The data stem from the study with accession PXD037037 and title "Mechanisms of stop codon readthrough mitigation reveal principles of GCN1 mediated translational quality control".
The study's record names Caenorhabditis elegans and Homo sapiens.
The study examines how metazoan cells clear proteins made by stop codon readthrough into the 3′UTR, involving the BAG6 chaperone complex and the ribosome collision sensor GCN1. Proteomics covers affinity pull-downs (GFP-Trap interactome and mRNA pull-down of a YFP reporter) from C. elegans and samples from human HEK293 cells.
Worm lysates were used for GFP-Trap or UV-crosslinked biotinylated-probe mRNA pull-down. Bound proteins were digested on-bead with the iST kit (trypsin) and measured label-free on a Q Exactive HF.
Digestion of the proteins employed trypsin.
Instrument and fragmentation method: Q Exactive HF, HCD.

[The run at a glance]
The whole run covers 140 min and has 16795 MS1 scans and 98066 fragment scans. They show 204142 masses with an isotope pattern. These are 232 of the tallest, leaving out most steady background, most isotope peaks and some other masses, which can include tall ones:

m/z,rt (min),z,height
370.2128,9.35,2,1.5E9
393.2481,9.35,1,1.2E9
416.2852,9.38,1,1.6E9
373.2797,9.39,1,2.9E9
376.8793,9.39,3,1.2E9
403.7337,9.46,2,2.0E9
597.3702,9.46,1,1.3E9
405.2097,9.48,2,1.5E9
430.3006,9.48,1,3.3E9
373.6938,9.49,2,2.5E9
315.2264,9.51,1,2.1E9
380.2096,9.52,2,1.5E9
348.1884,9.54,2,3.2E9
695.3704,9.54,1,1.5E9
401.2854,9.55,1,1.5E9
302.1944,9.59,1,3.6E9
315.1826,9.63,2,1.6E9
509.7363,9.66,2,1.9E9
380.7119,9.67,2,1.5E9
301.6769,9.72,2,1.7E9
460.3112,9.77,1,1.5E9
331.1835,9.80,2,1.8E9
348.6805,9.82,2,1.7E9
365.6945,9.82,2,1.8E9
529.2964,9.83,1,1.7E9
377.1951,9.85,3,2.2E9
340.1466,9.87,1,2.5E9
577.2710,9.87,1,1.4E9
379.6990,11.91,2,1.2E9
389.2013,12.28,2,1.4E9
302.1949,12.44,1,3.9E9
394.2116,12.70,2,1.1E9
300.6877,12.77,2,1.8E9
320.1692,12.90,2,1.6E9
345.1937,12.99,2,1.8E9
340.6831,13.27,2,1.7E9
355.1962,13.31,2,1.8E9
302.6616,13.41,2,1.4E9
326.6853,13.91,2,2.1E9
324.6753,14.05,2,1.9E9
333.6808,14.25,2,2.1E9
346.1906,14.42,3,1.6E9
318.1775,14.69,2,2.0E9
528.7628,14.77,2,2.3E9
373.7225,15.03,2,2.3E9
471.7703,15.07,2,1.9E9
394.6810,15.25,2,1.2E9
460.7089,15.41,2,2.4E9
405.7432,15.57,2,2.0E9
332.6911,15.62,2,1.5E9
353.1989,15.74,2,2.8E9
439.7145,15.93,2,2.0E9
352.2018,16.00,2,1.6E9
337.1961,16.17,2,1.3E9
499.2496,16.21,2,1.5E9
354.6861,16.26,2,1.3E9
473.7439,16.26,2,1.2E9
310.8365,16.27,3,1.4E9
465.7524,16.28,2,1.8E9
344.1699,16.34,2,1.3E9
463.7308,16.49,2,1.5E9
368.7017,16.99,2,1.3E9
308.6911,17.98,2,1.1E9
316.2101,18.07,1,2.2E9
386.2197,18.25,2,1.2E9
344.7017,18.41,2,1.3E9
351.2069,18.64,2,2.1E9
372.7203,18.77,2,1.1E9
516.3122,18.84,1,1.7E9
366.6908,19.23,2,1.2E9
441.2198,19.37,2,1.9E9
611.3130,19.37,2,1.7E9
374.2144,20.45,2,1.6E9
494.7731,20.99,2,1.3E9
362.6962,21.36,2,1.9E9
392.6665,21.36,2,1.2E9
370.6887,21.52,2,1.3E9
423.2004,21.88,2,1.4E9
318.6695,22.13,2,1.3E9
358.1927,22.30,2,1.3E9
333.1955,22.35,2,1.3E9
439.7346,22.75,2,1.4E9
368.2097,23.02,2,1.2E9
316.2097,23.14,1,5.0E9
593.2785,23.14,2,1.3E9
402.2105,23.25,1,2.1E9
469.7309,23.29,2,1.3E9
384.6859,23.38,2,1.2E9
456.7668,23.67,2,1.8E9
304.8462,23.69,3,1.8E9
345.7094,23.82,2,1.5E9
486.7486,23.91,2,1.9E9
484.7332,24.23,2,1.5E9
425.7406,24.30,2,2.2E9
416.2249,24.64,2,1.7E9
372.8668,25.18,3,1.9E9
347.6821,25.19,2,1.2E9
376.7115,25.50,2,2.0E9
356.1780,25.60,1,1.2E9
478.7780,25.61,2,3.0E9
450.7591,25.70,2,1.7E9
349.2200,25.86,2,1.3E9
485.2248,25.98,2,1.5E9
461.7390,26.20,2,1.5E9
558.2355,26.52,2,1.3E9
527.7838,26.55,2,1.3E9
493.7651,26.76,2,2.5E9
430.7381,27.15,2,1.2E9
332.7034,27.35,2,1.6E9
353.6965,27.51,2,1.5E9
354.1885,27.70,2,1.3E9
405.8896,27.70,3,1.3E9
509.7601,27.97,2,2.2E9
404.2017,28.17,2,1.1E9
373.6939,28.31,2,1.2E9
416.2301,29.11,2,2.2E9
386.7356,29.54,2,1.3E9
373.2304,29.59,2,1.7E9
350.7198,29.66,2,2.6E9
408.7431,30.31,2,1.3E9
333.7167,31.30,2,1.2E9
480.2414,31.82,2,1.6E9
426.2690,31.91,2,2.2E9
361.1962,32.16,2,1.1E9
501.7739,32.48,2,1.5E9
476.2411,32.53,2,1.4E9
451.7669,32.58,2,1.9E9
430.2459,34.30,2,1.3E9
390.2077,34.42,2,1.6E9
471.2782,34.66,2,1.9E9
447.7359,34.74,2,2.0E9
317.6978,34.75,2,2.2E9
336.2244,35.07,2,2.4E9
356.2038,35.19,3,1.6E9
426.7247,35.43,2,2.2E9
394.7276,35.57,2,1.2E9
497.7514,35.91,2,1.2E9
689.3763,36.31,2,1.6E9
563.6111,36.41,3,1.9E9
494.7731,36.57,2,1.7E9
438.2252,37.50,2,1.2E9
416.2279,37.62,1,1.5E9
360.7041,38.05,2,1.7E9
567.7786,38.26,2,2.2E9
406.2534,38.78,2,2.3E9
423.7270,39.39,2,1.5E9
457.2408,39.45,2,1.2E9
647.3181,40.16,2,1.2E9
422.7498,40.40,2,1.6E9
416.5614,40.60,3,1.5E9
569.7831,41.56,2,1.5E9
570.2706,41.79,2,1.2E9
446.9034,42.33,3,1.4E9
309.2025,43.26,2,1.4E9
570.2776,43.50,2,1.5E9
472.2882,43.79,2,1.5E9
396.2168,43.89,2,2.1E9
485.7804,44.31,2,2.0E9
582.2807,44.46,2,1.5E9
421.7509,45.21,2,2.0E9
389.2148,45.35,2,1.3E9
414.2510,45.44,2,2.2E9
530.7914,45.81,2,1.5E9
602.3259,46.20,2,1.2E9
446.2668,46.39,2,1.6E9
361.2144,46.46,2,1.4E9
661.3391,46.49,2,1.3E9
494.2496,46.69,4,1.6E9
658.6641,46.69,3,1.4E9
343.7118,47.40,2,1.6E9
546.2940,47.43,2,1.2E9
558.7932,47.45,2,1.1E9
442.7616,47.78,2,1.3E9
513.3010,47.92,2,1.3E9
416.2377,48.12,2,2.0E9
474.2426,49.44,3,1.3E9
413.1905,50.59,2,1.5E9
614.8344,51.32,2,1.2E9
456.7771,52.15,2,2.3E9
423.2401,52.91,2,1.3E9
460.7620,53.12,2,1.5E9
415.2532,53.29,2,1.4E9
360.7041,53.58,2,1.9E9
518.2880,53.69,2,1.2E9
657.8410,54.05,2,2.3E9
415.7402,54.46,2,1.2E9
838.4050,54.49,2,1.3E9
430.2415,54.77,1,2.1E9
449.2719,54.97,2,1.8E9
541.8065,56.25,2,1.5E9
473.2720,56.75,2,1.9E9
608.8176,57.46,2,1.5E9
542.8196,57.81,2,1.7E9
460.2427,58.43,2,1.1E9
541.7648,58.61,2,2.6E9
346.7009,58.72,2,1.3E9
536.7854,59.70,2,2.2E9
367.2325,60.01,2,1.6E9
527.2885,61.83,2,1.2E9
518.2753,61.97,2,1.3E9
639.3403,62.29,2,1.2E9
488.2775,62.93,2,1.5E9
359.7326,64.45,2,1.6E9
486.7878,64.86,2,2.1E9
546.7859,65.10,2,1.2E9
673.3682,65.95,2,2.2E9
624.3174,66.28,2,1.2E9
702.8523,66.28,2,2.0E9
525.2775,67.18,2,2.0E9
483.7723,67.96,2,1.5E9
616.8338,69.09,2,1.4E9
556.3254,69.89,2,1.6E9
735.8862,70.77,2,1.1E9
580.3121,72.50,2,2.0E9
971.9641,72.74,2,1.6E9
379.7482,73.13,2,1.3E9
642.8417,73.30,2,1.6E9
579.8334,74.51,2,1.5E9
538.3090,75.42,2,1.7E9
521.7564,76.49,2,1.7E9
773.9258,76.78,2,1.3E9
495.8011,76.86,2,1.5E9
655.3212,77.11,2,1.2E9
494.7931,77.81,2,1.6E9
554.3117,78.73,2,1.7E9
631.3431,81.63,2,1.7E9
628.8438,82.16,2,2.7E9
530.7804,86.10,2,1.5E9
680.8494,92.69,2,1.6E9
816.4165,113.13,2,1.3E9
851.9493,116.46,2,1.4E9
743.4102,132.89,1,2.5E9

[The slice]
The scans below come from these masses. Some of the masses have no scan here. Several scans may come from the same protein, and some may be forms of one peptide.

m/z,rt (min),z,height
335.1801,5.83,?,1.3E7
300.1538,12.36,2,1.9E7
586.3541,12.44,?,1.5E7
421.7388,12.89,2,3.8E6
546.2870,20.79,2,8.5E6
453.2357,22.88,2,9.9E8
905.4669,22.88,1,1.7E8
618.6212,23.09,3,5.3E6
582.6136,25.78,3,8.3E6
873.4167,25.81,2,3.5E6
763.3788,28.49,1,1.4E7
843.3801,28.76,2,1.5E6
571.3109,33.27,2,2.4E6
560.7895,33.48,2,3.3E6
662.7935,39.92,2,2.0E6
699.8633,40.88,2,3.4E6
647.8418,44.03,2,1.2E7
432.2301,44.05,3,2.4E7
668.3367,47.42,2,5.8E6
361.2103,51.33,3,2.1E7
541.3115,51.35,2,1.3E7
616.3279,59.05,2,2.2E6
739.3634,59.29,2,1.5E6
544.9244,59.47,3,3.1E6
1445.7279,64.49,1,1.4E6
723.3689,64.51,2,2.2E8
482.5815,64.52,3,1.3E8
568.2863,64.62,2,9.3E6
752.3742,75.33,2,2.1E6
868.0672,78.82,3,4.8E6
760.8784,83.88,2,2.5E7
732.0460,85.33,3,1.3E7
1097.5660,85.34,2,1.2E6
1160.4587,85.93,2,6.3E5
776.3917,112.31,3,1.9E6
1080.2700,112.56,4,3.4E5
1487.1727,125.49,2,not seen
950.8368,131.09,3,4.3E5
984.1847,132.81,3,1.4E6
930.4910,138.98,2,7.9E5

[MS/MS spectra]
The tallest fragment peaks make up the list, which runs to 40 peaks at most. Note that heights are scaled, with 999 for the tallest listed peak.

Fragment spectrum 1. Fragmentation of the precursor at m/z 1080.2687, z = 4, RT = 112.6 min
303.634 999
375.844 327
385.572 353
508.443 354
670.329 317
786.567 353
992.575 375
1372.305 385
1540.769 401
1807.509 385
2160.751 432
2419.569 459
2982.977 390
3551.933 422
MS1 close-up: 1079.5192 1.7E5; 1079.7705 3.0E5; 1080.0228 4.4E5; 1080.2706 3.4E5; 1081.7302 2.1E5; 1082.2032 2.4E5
Best candidate: M(ox)SRFGVFIIGVLFFMSVC(cam)DVLRTEEHSHDENHVHEK
Chance of being right: 25%
Ions assigned: -

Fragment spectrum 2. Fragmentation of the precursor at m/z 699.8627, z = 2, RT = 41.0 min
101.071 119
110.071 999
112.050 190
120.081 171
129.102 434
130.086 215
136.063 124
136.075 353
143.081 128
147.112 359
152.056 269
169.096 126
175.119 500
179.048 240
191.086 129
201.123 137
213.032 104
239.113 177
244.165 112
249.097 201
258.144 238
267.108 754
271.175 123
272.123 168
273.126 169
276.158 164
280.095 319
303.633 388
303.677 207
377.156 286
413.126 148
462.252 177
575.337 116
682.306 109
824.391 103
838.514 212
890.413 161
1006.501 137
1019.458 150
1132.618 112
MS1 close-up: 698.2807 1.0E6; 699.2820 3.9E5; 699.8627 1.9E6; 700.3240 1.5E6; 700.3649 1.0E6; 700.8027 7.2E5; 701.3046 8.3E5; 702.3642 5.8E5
Best candidate: HEQGLSTALSVEK
Chance of being right: 90%
From: Splicing factor 45 (RBM17, Q96I25, Homo sapiens)
Ions assigned:
110.071,imm. H
267.108,b2
129.102,y1-H2O
147.112,y1
377.156,b3-H2O
258.144,y2-H2O
130.086,y1-NH3
249.097,b2-H2O
239.113,a2
462.252,y4
276.158,y2
1006.501,b10-H2O
201.123,internal LS
101.071,imm. Q
575.337,y5
1132.618,y11
824.391,b8

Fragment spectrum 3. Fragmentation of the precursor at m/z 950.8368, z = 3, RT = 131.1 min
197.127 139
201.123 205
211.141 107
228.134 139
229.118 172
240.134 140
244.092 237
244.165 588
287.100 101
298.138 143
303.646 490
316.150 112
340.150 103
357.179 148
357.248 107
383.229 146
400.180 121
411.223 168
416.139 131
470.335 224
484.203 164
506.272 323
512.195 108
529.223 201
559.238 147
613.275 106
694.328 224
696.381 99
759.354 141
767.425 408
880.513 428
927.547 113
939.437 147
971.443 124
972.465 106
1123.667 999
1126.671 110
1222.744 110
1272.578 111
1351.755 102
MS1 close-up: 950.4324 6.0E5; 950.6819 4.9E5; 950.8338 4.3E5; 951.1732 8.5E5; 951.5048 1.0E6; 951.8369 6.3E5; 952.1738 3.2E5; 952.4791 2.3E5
Best candidate: LDGNELDLSLSDLNEVPVK(cm)ELAALPK
Chance of being right: 35%
From: Leucine-rich repeat-containing protein 59 (LRRC59, Q96AG4, Homo sapiens), if the peptide is right
Ions assigned:
1123.667,y10
244.165,y2
201.123,a2
529.223,b5
229.118,b2
939.437,b9-H2O
383.229,internal PVK(cm)
298.138,internal DLS-H2O
416.139,internal DGNE
400.180,b4
927.547,y8
316.150,internal DLS
1222.744,y11
512.195,b5-NH3
357.248,y3

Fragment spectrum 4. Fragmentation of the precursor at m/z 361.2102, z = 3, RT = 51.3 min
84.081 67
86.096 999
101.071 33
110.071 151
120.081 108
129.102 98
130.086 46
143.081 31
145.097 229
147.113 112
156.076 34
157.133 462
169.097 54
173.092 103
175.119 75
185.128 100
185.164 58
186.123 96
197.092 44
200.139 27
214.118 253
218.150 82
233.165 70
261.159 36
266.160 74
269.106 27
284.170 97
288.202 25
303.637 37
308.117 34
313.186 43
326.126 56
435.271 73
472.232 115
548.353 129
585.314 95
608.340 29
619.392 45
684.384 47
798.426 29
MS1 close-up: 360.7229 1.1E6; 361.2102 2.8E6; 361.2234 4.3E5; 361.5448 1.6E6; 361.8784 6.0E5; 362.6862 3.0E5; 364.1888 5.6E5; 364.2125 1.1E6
Best candidate: AIVNVIGMHK
Chance of being right: 99%
From: Splicing factor 3B subunit 1 (SF3B1, O75533, Homo sapiens)
Ions assigned:
86.096,imm. L/I
157.133,a2
214.118,internal VN
110.071,imm. H
472.232,y4
147.113,y1
185.128,b2
129.102,y1-H2O
284.170,y2
186.123,internal VN-CO
585.314,y5
266.160,y2-H2O
84.081,imm. K-NH3
326.126,internal GMH
684.384,y6
130.086,y1-NH3
313.186,internal VNV
798.426,y7
269.106,internal MH

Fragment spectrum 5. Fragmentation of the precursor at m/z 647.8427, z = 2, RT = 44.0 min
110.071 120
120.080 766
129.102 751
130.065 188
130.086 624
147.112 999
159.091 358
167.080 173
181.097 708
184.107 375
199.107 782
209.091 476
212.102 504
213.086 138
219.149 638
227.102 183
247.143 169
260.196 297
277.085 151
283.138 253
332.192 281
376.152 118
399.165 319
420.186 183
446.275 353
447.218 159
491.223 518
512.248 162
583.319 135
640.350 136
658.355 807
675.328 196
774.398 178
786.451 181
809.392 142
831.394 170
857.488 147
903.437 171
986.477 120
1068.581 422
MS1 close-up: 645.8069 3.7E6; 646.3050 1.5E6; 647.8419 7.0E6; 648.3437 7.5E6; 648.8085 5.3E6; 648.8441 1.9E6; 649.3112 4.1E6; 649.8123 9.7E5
Best candidate: EPPNAKPDWLK
Chance of being right: 99%
From: NADH dehydrogenase [ubiquinone] 1 subunit C1, mitochondrial (NDUFC1, O43677, Homo sapiens)
Ions assigned:
147.112,y1
658.355,y5
199.107,a2
129.102,y1-H2O
130.086,y1-NH3
491.223,b5-H2O
212.102,internal PN
209.091,b2-H2O
1068.581,y9
184.107,internal PN-CO
159.091,imm. W
446.275,y3
399.165,internal PDW
260.196,y2
283.138,internal PNA
227.102,b2
420.186,b4-H2O
786.451,y6
831.394,b8-H2O
512.248,internal PDWL
857.488,y7
213.086,internal PD
640.350,y5-H2O
583.319,y10^2+
Further peaks fit a co-eluting peptide: FVM(ox)EVEVDGQK, 2+, precursor 648.81. Ions: b2 247.143, y3 332.192, y4 447.218, y6 675.328, y7 774.398, y8 903.437

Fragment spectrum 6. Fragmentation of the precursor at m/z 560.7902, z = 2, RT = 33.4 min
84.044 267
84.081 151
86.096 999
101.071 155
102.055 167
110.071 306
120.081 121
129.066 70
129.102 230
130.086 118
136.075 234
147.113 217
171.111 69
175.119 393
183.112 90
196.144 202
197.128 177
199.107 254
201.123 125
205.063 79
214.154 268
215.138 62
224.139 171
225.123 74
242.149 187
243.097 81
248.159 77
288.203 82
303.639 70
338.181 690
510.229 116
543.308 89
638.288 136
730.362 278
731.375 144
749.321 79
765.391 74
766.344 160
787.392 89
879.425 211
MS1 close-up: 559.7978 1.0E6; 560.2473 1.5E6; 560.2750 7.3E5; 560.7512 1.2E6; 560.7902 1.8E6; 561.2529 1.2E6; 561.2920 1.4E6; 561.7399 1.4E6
Best candidate: QLIQQGDYR
Chance of being right: 99%
From: Progesterone-induced-blocking factor 1 (PIBF1, Q8WXW3, Homo sapiens)
Ions assigned:
86.096,imm. L/I
338.181,y2
175.119,y1
214.154,a2
84.044,imm. Q-NH3
136.075,imm. Y
879.425,y7
242.149,b2
224.139,b2-H2O
766.344,y6
101.071,a1
638.288,y5
510.229,y4
749.321,y6-NH3
225.123,b2-NH3
765.391,b7-H2O

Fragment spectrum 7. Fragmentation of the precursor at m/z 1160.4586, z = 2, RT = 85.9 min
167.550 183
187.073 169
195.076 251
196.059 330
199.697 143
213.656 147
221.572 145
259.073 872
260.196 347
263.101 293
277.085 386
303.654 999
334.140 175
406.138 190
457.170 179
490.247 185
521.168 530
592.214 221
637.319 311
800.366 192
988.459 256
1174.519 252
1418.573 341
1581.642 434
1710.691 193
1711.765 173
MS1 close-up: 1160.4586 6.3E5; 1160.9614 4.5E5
Best candidate: EM(ox)FDAEYDEGESTYFDDLK
Chance of being right: 99%
From: Ribosome biogenesis protein BMS1 homolog (BMS1, Q14692, Homo sapiens)
Ions assigned:
259.073,b2-H2O
521.168,b4-H2O
1581.642,y13
277.085,b2
260.196,y2
1418.573,y12
637.319,y5
263.101,internal FD
988.459,y8
1174.519,y10
1710.691,y14
800.366,y6
406.138,b3-H2O
490.247,y4
334.140,internal FDA

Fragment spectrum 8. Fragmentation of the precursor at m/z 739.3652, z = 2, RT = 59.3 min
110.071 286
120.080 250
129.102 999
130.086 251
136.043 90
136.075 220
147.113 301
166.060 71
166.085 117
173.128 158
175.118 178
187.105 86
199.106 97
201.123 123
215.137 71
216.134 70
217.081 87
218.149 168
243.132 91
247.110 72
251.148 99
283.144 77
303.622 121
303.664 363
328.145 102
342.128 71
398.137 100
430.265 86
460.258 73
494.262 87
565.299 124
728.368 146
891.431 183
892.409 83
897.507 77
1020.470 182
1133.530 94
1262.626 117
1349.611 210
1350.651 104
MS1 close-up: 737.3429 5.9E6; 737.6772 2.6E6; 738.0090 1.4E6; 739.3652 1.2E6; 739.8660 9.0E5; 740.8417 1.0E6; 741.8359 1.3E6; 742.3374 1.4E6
Best candidate: KSEIEYYAM(diox)LAK
Chance of being right: 85%
From: Large ribosomal subunit protein eL30 (RPL30, P62888, Homo sapiens)
Ions assigned:
129.102,y1-H2O
147.113,y1
130.086,y1-NH3
136.075,imm. Y
1349.611,y11
891.431,y7
1020.470,y8
218.149,y2
728.368,y6
565.299,y5
201.123,y2-NH3
328.145,b3-NH3
398.137,internal YAM(diox)
199.106,b2-NH3
494.262,y4
216.134,b2

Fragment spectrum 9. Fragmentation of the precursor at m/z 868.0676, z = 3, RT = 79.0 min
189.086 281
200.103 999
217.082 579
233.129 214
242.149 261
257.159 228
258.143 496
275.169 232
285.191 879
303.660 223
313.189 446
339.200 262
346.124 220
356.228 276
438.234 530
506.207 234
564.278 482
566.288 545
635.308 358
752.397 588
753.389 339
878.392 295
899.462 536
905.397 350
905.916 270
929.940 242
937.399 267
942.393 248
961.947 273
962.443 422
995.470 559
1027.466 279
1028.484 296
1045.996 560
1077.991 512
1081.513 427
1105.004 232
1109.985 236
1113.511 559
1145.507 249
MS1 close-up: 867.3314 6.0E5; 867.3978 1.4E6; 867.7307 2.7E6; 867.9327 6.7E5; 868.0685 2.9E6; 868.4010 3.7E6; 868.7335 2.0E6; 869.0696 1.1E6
Best candidate: AAGLATMISTM(ox)RPDIDNM(ox)DEYVR
Chance of being right: 85%
From: Splicing factor 3B subunit 1 (SF3B1, O75533, Homo sapiens)
Ions assigned:
200.103,b3
285.191,a4
1113.511,y19-CH4SO^2+
566.288,y4
899.462,b10-H2O
1077.991,y18-CH4SO^2+
313.189,b4
905.397,y15-CH4SO^2+
878.392,y7-CH4SO
937.399,y15^2+
242.149,internal AGL
1145.507,y19^2+
942.393,y7
1109.985,y18^2+
257.159,y2-NH3

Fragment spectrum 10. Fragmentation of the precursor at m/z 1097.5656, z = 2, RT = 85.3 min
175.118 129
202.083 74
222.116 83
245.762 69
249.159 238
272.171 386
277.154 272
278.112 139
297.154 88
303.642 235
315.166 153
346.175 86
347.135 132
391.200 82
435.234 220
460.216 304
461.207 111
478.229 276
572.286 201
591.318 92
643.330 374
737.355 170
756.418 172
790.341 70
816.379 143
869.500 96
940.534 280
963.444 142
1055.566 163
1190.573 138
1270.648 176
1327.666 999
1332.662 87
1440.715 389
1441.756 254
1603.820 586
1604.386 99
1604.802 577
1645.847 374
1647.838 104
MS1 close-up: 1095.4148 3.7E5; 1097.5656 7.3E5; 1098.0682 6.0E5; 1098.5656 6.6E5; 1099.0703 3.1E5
Best candidate: IYNSIYIGSQDALIAHYPR
Chance of being right: 99%
From: Splicing factor 3B subunit 1 (SF3B1, O75533, Homo sapiens)
Ions assigned:
1327.666,y12
1603.820,y14
1604.802,b15-H2O
272.171,y2
643.330,y5
460.216,b4-H2O
940.534,y8
478.229,b4
277.154,b2
249.159,a2
435.234,y3
572.286,y4
1270.648,y11
756.418,y6
737.355,b6-NH3
1055.566,y9
315.166,internal NSI
278.112,internal YN
175.118,y1
461.207,b4-NH3
869.500,y7
591.318,b5
297.154,internal NSI-H2O
391.200,b3
202.083,internal NS

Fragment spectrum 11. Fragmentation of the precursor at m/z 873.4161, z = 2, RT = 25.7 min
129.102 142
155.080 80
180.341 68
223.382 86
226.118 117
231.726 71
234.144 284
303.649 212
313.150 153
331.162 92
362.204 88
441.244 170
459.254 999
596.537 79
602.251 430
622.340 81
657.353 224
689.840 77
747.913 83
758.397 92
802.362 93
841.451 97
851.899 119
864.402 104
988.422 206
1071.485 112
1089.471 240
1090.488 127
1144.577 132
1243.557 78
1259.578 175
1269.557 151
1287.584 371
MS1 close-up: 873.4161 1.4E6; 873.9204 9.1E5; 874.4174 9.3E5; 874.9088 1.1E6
Best candidate: TDRGGDSIGETPTPGASK
Chance of being right: 90%
From: Splicing factor 3B subunit 1 (SF3B1, O75533, Homo sapiens)
Ions assigned:
459.254,y5
602.251,b6
1287.584,b13
234.144,y2
1089.471,b11
657.353,y7
988.422,b10
1259.578,a13
441.244,y5-H2O
313.150,internal PGAS
1269.557,b13-H2O
129.102,y1-H2O
1144.577,y12
226.118,internal PGA
864.402,precursor-H2O^2+
802.362,b8
758.397,y8
362.204,y4
155.080,internal PG

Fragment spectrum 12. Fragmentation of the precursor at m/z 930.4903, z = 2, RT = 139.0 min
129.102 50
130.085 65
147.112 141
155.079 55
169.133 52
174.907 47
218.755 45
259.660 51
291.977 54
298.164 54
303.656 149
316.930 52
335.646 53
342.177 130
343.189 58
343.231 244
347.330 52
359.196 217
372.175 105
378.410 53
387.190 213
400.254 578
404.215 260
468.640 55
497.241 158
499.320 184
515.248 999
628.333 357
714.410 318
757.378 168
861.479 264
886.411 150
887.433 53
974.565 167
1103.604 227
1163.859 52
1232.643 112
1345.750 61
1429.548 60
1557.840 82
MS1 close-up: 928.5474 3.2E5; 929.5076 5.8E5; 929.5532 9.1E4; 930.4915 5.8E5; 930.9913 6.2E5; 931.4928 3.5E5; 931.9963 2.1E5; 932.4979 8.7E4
Best candidate: IDALNTEELRTLC(cam)RR
Chance of being right: 90%
From: Oxidation resistance protein 1 (OXR1, Q8N573, Homo sapiens)
Ions assigned:
628.333,b6
861.479,y6
1103.604,y8
974.565,y7
886.411,b8
1232.643,y9
372.175,internal EEL

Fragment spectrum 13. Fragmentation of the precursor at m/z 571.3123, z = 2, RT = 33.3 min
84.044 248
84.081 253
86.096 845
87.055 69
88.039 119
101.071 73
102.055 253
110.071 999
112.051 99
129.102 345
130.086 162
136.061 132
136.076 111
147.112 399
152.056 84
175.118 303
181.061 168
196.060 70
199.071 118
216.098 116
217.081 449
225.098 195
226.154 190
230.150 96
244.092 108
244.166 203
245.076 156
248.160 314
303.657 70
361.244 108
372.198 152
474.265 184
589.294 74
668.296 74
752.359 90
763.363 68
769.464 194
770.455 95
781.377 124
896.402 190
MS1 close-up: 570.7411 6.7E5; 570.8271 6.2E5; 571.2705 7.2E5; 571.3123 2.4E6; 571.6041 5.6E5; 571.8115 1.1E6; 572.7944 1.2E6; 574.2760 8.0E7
Best candidate: HSENSLLLTK
Chance of being right: 99%
From: Progesterone-induced-blocking factor 1 (PIBF1, Q8WXW3, Homo sapiens)
Ions assigned:
110.071,imm. H
86.096,imm. L/I
217.081,internal SE
147.112,y1
129.102,y1-H2O
248.160,y2
84.081,imm. K-NH3
102.055,imm. E
84.044,imm. E-H2O
225.098,b2
130.086,y1-NH3
781.377,b7
199.071,internal SE-H2O
216.098,internal EN-CO
361.244,y3
244.092,internal EN
230.150,y2-H2O
668.296,b6
87.055,imm. N
763.363,b7-H2O

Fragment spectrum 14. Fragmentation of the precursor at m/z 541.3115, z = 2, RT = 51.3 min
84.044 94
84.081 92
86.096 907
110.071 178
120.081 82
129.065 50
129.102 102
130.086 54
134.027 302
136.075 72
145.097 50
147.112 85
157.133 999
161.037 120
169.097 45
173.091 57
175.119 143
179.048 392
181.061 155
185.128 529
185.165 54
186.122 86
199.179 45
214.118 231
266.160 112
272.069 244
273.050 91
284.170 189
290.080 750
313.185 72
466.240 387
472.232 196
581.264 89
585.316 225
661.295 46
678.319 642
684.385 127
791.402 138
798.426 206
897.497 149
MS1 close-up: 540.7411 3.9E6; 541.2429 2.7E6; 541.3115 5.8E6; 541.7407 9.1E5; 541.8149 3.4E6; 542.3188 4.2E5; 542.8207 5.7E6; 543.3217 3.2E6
The same neutral mass as scan 4, at another charge and at about the same time. The peaks in common include scan 4's b2, y1, y2, y4, y5, y6 and y7.
Best candidate: AIVNVIGMHK
Chance of being right: 99%
From: Splicing factor 3B subunit 1 (SF3B1, O75533, Homo sapiens)
Ions assigned:
157.133,a2
86.096,imm. L/I
185.128,b2
214.118,internal VN
585.316,y5
798.426,y7
472.232,y4
284.170,y2
110.071,imm. H
897.497,y8
684.385,y6
266.160,y2-H2O
129.102,y1-H2O
84.081,imm. K-NH3
186.122,internal VN-CO
147.112,y1
313.185,internal VNV
130.086,y1-NH3

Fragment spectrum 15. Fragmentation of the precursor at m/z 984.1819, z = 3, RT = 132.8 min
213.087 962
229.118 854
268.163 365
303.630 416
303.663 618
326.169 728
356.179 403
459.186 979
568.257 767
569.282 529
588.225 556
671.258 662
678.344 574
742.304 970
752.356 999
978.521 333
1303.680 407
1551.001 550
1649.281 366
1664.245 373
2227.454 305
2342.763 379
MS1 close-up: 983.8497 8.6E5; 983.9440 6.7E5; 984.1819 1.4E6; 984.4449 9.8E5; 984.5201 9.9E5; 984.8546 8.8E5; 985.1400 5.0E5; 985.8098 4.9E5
Best candidate: unidentified

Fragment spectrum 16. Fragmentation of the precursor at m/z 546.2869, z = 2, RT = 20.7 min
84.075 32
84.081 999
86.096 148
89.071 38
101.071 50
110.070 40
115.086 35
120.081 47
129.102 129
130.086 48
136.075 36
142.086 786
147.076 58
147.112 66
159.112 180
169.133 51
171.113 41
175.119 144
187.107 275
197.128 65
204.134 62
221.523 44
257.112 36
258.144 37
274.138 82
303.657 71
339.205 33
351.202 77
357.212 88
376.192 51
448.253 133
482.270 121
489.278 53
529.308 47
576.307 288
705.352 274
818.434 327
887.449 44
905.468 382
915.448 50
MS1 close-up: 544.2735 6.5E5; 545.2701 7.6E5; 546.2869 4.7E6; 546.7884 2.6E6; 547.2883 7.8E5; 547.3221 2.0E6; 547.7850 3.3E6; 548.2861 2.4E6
Best candidate: K(cm)SLESINSR
Chance of being right: 75%
From: Large ribosomal subunit protein eL30 (RPL30, P62888, Homo sapiens), if the peptide is right
Ions assigned:
905.468,y8
818.434,y7
576.307,y5
705.352,y6
159.112,a1
86.096,imm. L/I
175.119,y1
274.138,b2
489.278,y4
376.192,y3
887.449,y8-H2O
257.112,b2-NH3

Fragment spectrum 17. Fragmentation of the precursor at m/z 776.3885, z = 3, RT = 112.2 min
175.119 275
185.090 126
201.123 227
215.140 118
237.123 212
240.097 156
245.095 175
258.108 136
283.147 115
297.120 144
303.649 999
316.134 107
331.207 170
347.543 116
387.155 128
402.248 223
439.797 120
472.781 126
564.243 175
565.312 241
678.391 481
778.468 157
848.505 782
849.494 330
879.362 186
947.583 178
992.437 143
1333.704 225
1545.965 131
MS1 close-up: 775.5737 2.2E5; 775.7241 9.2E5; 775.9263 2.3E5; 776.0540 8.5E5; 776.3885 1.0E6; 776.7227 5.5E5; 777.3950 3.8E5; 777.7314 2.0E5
Best candidate: not identified

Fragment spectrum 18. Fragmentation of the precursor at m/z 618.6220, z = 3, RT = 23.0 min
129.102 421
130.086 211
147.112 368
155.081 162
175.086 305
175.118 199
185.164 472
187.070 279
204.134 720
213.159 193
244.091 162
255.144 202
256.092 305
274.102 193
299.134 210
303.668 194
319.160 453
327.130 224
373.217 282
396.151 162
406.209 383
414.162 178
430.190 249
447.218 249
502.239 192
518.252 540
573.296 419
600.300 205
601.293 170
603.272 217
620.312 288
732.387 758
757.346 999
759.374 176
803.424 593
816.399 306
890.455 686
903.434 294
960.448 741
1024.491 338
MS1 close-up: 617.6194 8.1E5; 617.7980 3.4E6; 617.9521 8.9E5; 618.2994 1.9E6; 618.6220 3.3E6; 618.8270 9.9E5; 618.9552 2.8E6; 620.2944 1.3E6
Best candidate: TERDTPGHGSGWAETPR
Chance of being right: 99%
From: Splicing factor 3B subunit 1 (SF3B1, O75533, Homo sapiens)
Ions assigned:
757.346,b7
960.448,y9
573.296,y5
816.399,y7
903.434,y8
373.217,y3
603.272,b5
255.144,y2-NH3
175.118,y1
759.374,y6

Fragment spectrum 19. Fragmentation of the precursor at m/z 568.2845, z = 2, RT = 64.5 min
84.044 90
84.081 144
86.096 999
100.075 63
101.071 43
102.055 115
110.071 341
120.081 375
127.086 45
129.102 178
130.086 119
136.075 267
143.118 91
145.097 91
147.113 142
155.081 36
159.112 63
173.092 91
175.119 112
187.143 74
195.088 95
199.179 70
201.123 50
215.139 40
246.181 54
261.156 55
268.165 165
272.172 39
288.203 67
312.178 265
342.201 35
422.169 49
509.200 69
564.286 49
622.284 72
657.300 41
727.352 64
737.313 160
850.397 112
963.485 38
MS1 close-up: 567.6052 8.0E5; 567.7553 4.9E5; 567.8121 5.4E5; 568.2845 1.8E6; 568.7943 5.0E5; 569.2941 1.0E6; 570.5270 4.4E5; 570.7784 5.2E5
Best candidate: ATILDLSC(cam)N(deam)K
Chance of being right: 98%
From: Leucine-rich repeat-containing protein 59 (LRRC59, Q96AG4, Homo sapiens)
Ions assigned:
86.096,imm. L/I
129.102,y1-H2O
268.165,b3-H2O
737.313,y6
84.081,imm. K-NH3
147.113,y1
130.086,y1-NH3
850.397,y7
145.097,a2
173.092,b2
187.143,internal TI-CO
622.284,y5
509.200,y4
201.123,internal LS
422.169,y3
215.139,internal TI
963.485,y8
155.081,b2-H2O
342.201,internal ILD

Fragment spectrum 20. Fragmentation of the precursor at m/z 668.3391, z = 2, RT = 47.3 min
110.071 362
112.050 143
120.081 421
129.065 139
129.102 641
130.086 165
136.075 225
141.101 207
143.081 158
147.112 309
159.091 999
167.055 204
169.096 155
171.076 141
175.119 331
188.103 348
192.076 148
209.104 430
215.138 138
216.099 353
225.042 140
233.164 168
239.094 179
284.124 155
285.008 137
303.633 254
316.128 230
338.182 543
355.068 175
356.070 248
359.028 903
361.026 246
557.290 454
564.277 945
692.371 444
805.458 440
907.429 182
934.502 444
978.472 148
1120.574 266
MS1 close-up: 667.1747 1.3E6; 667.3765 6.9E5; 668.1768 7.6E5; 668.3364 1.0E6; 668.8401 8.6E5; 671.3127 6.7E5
Best candidate: NTWELKPEYR
Chance of being right: 99%
From: General transcription factor IIF subunit 2 (GTF2F2, P13984, Homo sapiens)
Ions assigned:
159.091,imm. W
564.277,y4
338.182,y2
692.371,y5
934.502,y7
805.458,y6
216.099,b2
188.103,a2
175.119,y1
1120.574,y8
316.128,internal WE
136.075,imm. Y

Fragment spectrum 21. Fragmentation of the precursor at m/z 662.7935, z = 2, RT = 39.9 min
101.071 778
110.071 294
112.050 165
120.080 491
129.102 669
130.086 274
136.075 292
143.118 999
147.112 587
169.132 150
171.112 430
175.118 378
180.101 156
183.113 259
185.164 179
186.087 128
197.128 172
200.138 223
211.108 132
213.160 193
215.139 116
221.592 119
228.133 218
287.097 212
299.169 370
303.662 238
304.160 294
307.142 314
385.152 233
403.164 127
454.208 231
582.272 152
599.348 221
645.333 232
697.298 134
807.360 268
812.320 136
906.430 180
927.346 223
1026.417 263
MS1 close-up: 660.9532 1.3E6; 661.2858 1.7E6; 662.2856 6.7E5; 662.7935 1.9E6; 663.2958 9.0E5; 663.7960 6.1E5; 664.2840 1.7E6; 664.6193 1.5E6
Best candidate: AVQVDDDQFC(cam)K
Chance of being right: 99%
From: Suppressor of IKBKE 1 (SIKE1, Q9BRV8, Homo sapiens)
Ions assigned:
143.118,a2
101.071,imm. Q
129.102,y1-H2O
147.112,y1
120.080,imm. F
171.112,b2
299.169,b3
307.142,y2
130.086,y1-NH3
1026.417,y8
454.208,y3
200.138,internal VQ-CO
927.346,y7
228.133,internal VQ
582.272,y4
812.320,y6
697.298,y5

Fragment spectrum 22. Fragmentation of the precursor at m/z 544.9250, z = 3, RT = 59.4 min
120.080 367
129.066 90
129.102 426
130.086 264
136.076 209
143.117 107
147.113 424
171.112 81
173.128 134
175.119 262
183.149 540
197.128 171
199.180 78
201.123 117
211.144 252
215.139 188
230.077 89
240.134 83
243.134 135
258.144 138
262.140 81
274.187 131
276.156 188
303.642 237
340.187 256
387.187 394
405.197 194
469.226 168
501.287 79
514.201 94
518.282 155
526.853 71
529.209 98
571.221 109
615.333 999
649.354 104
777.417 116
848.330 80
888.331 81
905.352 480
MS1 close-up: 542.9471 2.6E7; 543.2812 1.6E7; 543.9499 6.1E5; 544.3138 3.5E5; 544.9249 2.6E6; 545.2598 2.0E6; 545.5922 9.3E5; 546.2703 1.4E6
Best candidate: DNFHGYNGIPIEEK
Chance of being right: 99%
From: Protein SPT2 homolog (SPTY2D1, Q68D10, Homo sapiens)
Ions assigned:
615.333,y5
183.149,internal IP-CO
905.352,b8
129.102,y1-H2O
147.113,y1
387.187,y3-H2O
120.080,imm. F
130.086,y1-NH3
340.187,internal PIE
211.144,internal IP
136.076,imm. Y
405.197,y3
215.139,internal IE-CO
276.156,y2
469.226,internal PIEE
518.282,y4
258.144,y2-H2O
243.134,internal IE
571.221,b5
143.117,internal GI-CO
514.201,b4
230.077,b2
888.331,b8-NH3
171.112,internal GI
848.330,b7

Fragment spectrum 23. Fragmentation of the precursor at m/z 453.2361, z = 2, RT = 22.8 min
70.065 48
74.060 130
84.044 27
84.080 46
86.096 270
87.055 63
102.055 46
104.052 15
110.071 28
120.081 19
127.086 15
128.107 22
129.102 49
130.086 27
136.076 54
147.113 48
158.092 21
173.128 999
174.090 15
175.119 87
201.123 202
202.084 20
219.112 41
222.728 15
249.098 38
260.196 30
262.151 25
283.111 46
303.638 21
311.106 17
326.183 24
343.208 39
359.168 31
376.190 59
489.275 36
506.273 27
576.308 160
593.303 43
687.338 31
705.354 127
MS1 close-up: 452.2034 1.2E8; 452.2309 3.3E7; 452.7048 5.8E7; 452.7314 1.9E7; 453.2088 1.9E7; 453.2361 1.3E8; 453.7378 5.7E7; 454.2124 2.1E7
Best candidate: SLESINSR
Chance of being right: 99%
From: Large ribosomal subunit protein eL30 (RPL30, P62888, Homo sapiens)
Ions assigned:
173.128,a2
86.096,imm. L/I
201.123,b2
576.308,y5
705.354,y6
175.119,y1
87.055,imm. N
376.190,y3
102.055,imm. E
489.275,y4
359.168,y3-NH3
687.338,y6-H2O
84.044,imm. E-H2O
262.151,y2
158.092,y1-NH3

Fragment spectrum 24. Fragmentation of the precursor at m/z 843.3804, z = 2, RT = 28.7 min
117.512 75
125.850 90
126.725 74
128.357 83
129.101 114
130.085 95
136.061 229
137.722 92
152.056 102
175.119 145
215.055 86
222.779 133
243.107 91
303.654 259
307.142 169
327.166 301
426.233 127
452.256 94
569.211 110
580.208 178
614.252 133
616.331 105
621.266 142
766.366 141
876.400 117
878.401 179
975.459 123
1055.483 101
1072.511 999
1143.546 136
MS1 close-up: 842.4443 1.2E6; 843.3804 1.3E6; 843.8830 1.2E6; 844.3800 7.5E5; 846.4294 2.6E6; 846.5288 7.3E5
Best candidate: ADNNQAPPGSIAQDC(cam)K
Chance of being right: 90%
From: Double-stranded RNA-binding protein Staufen homolog 2 (STAU2, Q9NUL3, Homo sapiens)
Ions assigned:
1072.511,y10
878.401,y8
307.142,y2
621.266,y5
1143.546,y11
614.252,b6
426.233,internal PGSIA
975.459,y9
129.101,y1-H2O
1055.483,y10-NH3
130.085,y1-NH3
243.107,internal NQ

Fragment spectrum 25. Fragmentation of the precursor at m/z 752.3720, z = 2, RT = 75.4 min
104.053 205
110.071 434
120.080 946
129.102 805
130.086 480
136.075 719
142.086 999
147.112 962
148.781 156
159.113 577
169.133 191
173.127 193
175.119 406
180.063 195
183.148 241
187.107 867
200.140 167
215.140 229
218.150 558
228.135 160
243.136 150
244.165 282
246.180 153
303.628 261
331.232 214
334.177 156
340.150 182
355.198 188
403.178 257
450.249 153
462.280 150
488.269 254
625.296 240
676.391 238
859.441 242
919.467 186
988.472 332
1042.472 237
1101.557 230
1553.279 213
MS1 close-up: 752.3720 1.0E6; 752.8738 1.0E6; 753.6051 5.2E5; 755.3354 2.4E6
Best candidate: K(cm)SEIEYYAMLAK
Chance of being right: 75%
From: Large ribosomal subunit protein eL30 (RPL30, P62888, Homo sapiens), if the peptide is right
Ions assigned:
147.112,y1
129.102,y1-H2O
136.075,imm. Y
159.113,a1
218.150,y2
130.086,y1-NH3
988.472,y8
403.178,b3
859.441,y7
1042.472,b8
1101.557,y9
331.232,y3
104.053,imm. M
200.140,y2-H2O
462.280,y4

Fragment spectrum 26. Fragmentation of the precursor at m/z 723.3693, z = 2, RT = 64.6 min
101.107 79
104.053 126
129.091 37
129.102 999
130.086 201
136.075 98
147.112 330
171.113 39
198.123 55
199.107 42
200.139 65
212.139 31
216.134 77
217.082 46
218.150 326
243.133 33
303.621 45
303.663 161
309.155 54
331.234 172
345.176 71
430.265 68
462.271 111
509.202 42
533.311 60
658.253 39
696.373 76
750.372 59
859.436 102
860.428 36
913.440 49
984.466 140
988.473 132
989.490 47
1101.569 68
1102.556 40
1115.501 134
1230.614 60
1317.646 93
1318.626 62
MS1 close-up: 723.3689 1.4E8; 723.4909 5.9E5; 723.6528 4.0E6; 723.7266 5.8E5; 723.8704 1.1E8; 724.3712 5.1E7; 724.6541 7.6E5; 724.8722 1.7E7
Compared with scan 8, the neutral mass is about 31.99 Da lighter. The peaks in common include that scan's b2, y1 and y2. Shifted by that mass: scan 8's y4 to 462.271, y5 to 533.311, y6 to 696.373, y7 to 859.436, y8 to 988.473.
Best candidate: KSEIEYYAMLAK
Chance of being right: 99%
From: Large ribosomal subunit protein eL30 (RPL30, P62888, Homo sapiens)
Ions assigned:
129.102,y1-H2O
147.112,y1
218.150,y2
130.086,y1-NH3
331.234,y3
984.466,b8
1115.501,b9
988.473,y8
104.053,imm. M
462.271,y4
859.436,y7
136.075,imm. Y
1317.646,y11
101.107,a1
216.134,b2
696.373,y6
345.176,b3
1101.569,y9
200.139,y2-H2O
533.311,y5
1230.614,y10
750.372,b6
198.123,b2-H2O
913.440,b7
217.082,internal SE
199.107,b2-NH3
243.133,internal EI

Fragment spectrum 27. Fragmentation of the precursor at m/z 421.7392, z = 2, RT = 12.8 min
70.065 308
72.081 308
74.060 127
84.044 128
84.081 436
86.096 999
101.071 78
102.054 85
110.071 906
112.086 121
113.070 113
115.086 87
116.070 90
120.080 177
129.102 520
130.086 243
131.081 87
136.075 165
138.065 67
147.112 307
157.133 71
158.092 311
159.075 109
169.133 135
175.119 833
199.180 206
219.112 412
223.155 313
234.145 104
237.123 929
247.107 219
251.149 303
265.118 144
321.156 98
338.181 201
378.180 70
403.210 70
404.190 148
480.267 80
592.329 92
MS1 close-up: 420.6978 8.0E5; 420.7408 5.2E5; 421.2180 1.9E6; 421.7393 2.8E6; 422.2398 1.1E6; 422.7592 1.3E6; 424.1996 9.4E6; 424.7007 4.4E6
Best candidate: HLALSSSK
Chance of being right: 90%
From: Protein SPT2 homolog (SPTY2D1, Q68D10, Homo sapiens)
Ions assigned:
86.096,imm. L/I
110.071,imm. H
129.102,y1-H2O
84.081,imm. K-NH3
223.155,a2
147.112,y1
251.149,b2
130.086,y1-NH3
234.145,y2
592.329,y6

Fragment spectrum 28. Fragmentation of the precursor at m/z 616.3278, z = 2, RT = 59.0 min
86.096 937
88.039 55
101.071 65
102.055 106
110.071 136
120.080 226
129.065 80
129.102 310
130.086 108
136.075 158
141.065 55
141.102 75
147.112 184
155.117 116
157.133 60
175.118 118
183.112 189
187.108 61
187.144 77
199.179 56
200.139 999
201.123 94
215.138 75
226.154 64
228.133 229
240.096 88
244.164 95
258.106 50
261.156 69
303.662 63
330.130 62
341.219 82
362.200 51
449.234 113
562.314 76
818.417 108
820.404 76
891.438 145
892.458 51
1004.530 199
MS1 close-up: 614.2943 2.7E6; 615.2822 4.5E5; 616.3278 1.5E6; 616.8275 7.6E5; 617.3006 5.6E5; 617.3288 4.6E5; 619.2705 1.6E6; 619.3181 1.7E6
Best candidate: NILAEELSTNK
Chance of being right: 99%
From: Progesterone-induced-blocking factor 1 (PIBF1, Q8WXW3, Homo sapiens)
Ions assigned:
200.139,a2
86.096,imm. L/I
129.102,y1-H2O
228.133,b2
1004.530,y9
183.112,internal LS-H2O
147.112,y1
891.438,y8
449.234,y4
130.086,y1-NH3
102.055,imm. E
201.123,internal LS
341.219,b3
562.314,y5
820.404,y7
261.156,y2
330.130,internal AEE
362.200,y3

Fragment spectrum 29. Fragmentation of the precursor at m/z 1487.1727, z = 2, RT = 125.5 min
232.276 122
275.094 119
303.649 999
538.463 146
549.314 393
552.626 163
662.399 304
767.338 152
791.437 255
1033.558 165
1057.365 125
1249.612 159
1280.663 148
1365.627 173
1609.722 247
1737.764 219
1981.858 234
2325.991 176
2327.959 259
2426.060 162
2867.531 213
Best candidate: LIYGTVTEDNEEEDDDTLEELGGLFR via the M+1 peak
Chance of being right: 35%
Alternative assignments: LIYGTVTEDN(deam)EEEDDDTLEELGGLFR (15%)
Deamidation and a 13C precursor both add about 1 Da.
From: Ribosome biogenesis protein BMS1 homolog (BMS1, Q14692, Homo sapiens), if the peptide is right
Ions assigned (best match):
549.314,y5
662.399,y6
791.437,y7
1737.764,y15
2325.991,y20
1033.558,y9

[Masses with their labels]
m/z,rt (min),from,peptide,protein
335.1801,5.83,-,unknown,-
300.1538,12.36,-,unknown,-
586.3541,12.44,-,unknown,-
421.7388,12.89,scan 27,HLALSSSK,SPTY2D1
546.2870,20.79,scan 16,K(cm)SLESINSR (uncertain),"RPL30, if the peptide is right"
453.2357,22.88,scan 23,SLESINSR,RPL30
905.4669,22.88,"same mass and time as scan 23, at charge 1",SLESINSR,RPL30
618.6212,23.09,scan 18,TERDTPGHGSGWAETPR,SF3B1
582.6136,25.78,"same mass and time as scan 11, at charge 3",TDRGGDSIGETPTPGASK,SF3B1
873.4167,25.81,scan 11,TDRGGDSIGETPTPGASK,SF3B1
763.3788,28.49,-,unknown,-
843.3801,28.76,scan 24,ADNNQAPPGSIAQDC(cam)K,STAU2
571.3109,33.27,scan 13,HSENSLLLTK,PIBF1
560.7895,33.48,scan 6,QLIQQGDYR,PIBF1
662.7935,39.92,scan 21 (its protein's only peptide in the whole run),AVQVDDDQFC(cam)K,SIKE1 (rests on one peptide)
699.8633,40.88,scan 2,HEQGLSTALSVEK,RBM17
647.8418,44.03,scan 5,EPPNAKPDWLK,NDUFC1
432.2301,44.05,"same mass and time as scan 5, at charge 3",EPPNAKPDWLK,NDUFC1
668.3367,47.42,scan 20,NTWELKPEYR,GTF2F2
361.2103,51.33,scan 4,AIVNVIGMHK,SF3B1
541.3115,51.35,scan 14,AIVNVIGMHK,SF3B1
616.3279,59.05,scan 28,NILAEELSTNK,PIBF1
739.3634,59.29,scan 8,KSEIEYYAM(diox)LAK,RPL30
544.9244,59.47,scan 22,DNFHGYNGIPIEEK,SPTY2D1
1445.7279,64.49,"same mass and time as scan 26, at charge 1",KSEIEYYAMLAK,RPL30
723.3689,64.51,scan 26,KSEIEYYAMLAK,RPL30
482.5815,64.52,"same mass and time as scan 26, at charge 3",KSEIEYYAMLAK,RPL30
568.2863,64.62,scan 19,ATILDLSC(cam)N(deam)K,LRRC59
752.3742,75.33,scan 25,K(cm)SEIEYYAMLAK (uncertain),"RPL30, if the peptide is right"
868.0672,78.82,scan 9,AAGLATMISTM(ox)RPDIDNM(ox)DEYVR,SF3B1
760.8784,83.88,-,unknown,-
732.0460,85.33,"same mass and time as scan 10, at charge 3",IYNSIYIGSQDALIAHYPR,SF3B1
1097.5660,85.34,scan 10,IYNSIYIGSQDALIAHYPR,SF3B1
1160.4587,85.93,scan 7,EM(ox)FDAEYDEGESTYFDDLK,BMS1
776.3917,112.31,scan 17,unknown,-
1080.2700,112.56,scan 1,M(ox)SRFGVFIIGVLFFMSVC(cam)DVLRTEEHSHDENHVHEK (only a guess),-
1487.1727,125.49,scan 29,LIYGTVTEDNEEEDDDTLEELGGLFR via the M+1 peak (only a guess),"BMS1, if the peptide is right"
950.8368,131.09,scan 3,LDGNELDLSLSDLNEVPVK(cm)ELAALPK (only a guess),"LRRC59, if the peptide is right"
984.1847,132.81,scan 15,unknown,-
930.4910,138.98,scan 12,IDALNTEELRTLC(cam)RR,OXR1

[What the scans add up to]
- Scans 4, 9, 10, 11, 14 and 18: 5 peptides of Splicing factor 3B subunit 1 (SF3B1, O75533, Homo sapiens). These scans cover residues 299-333, 603-625, 999-1008 and 1268-1286 of its 1304 residues.
- Scans 6, 13 and 28: 3 peptides of Progesterone-induced-blocking factor 1 (PIBF1, Q8WXW3, Homo sapiens). These scans cover residues 206-216, 252-260 and 699-708 of its 757 residues.
- Scans 8, 23 and 26: 2 peptides of Large ribosomal subunit protein eL30 (RPL30, P62888, Homo sapiens). These scans cover residues 10-17 and 57-68 of its 115 residues. Scans 16 and 25 may belong here too.
- Scans 22 and 27: 2 peptides of Protein SPT2 homolog (SPTY2D1, Q68D10, Homo sapiens). These scans cover residues 91-104 and 274-281 of its 685 residues.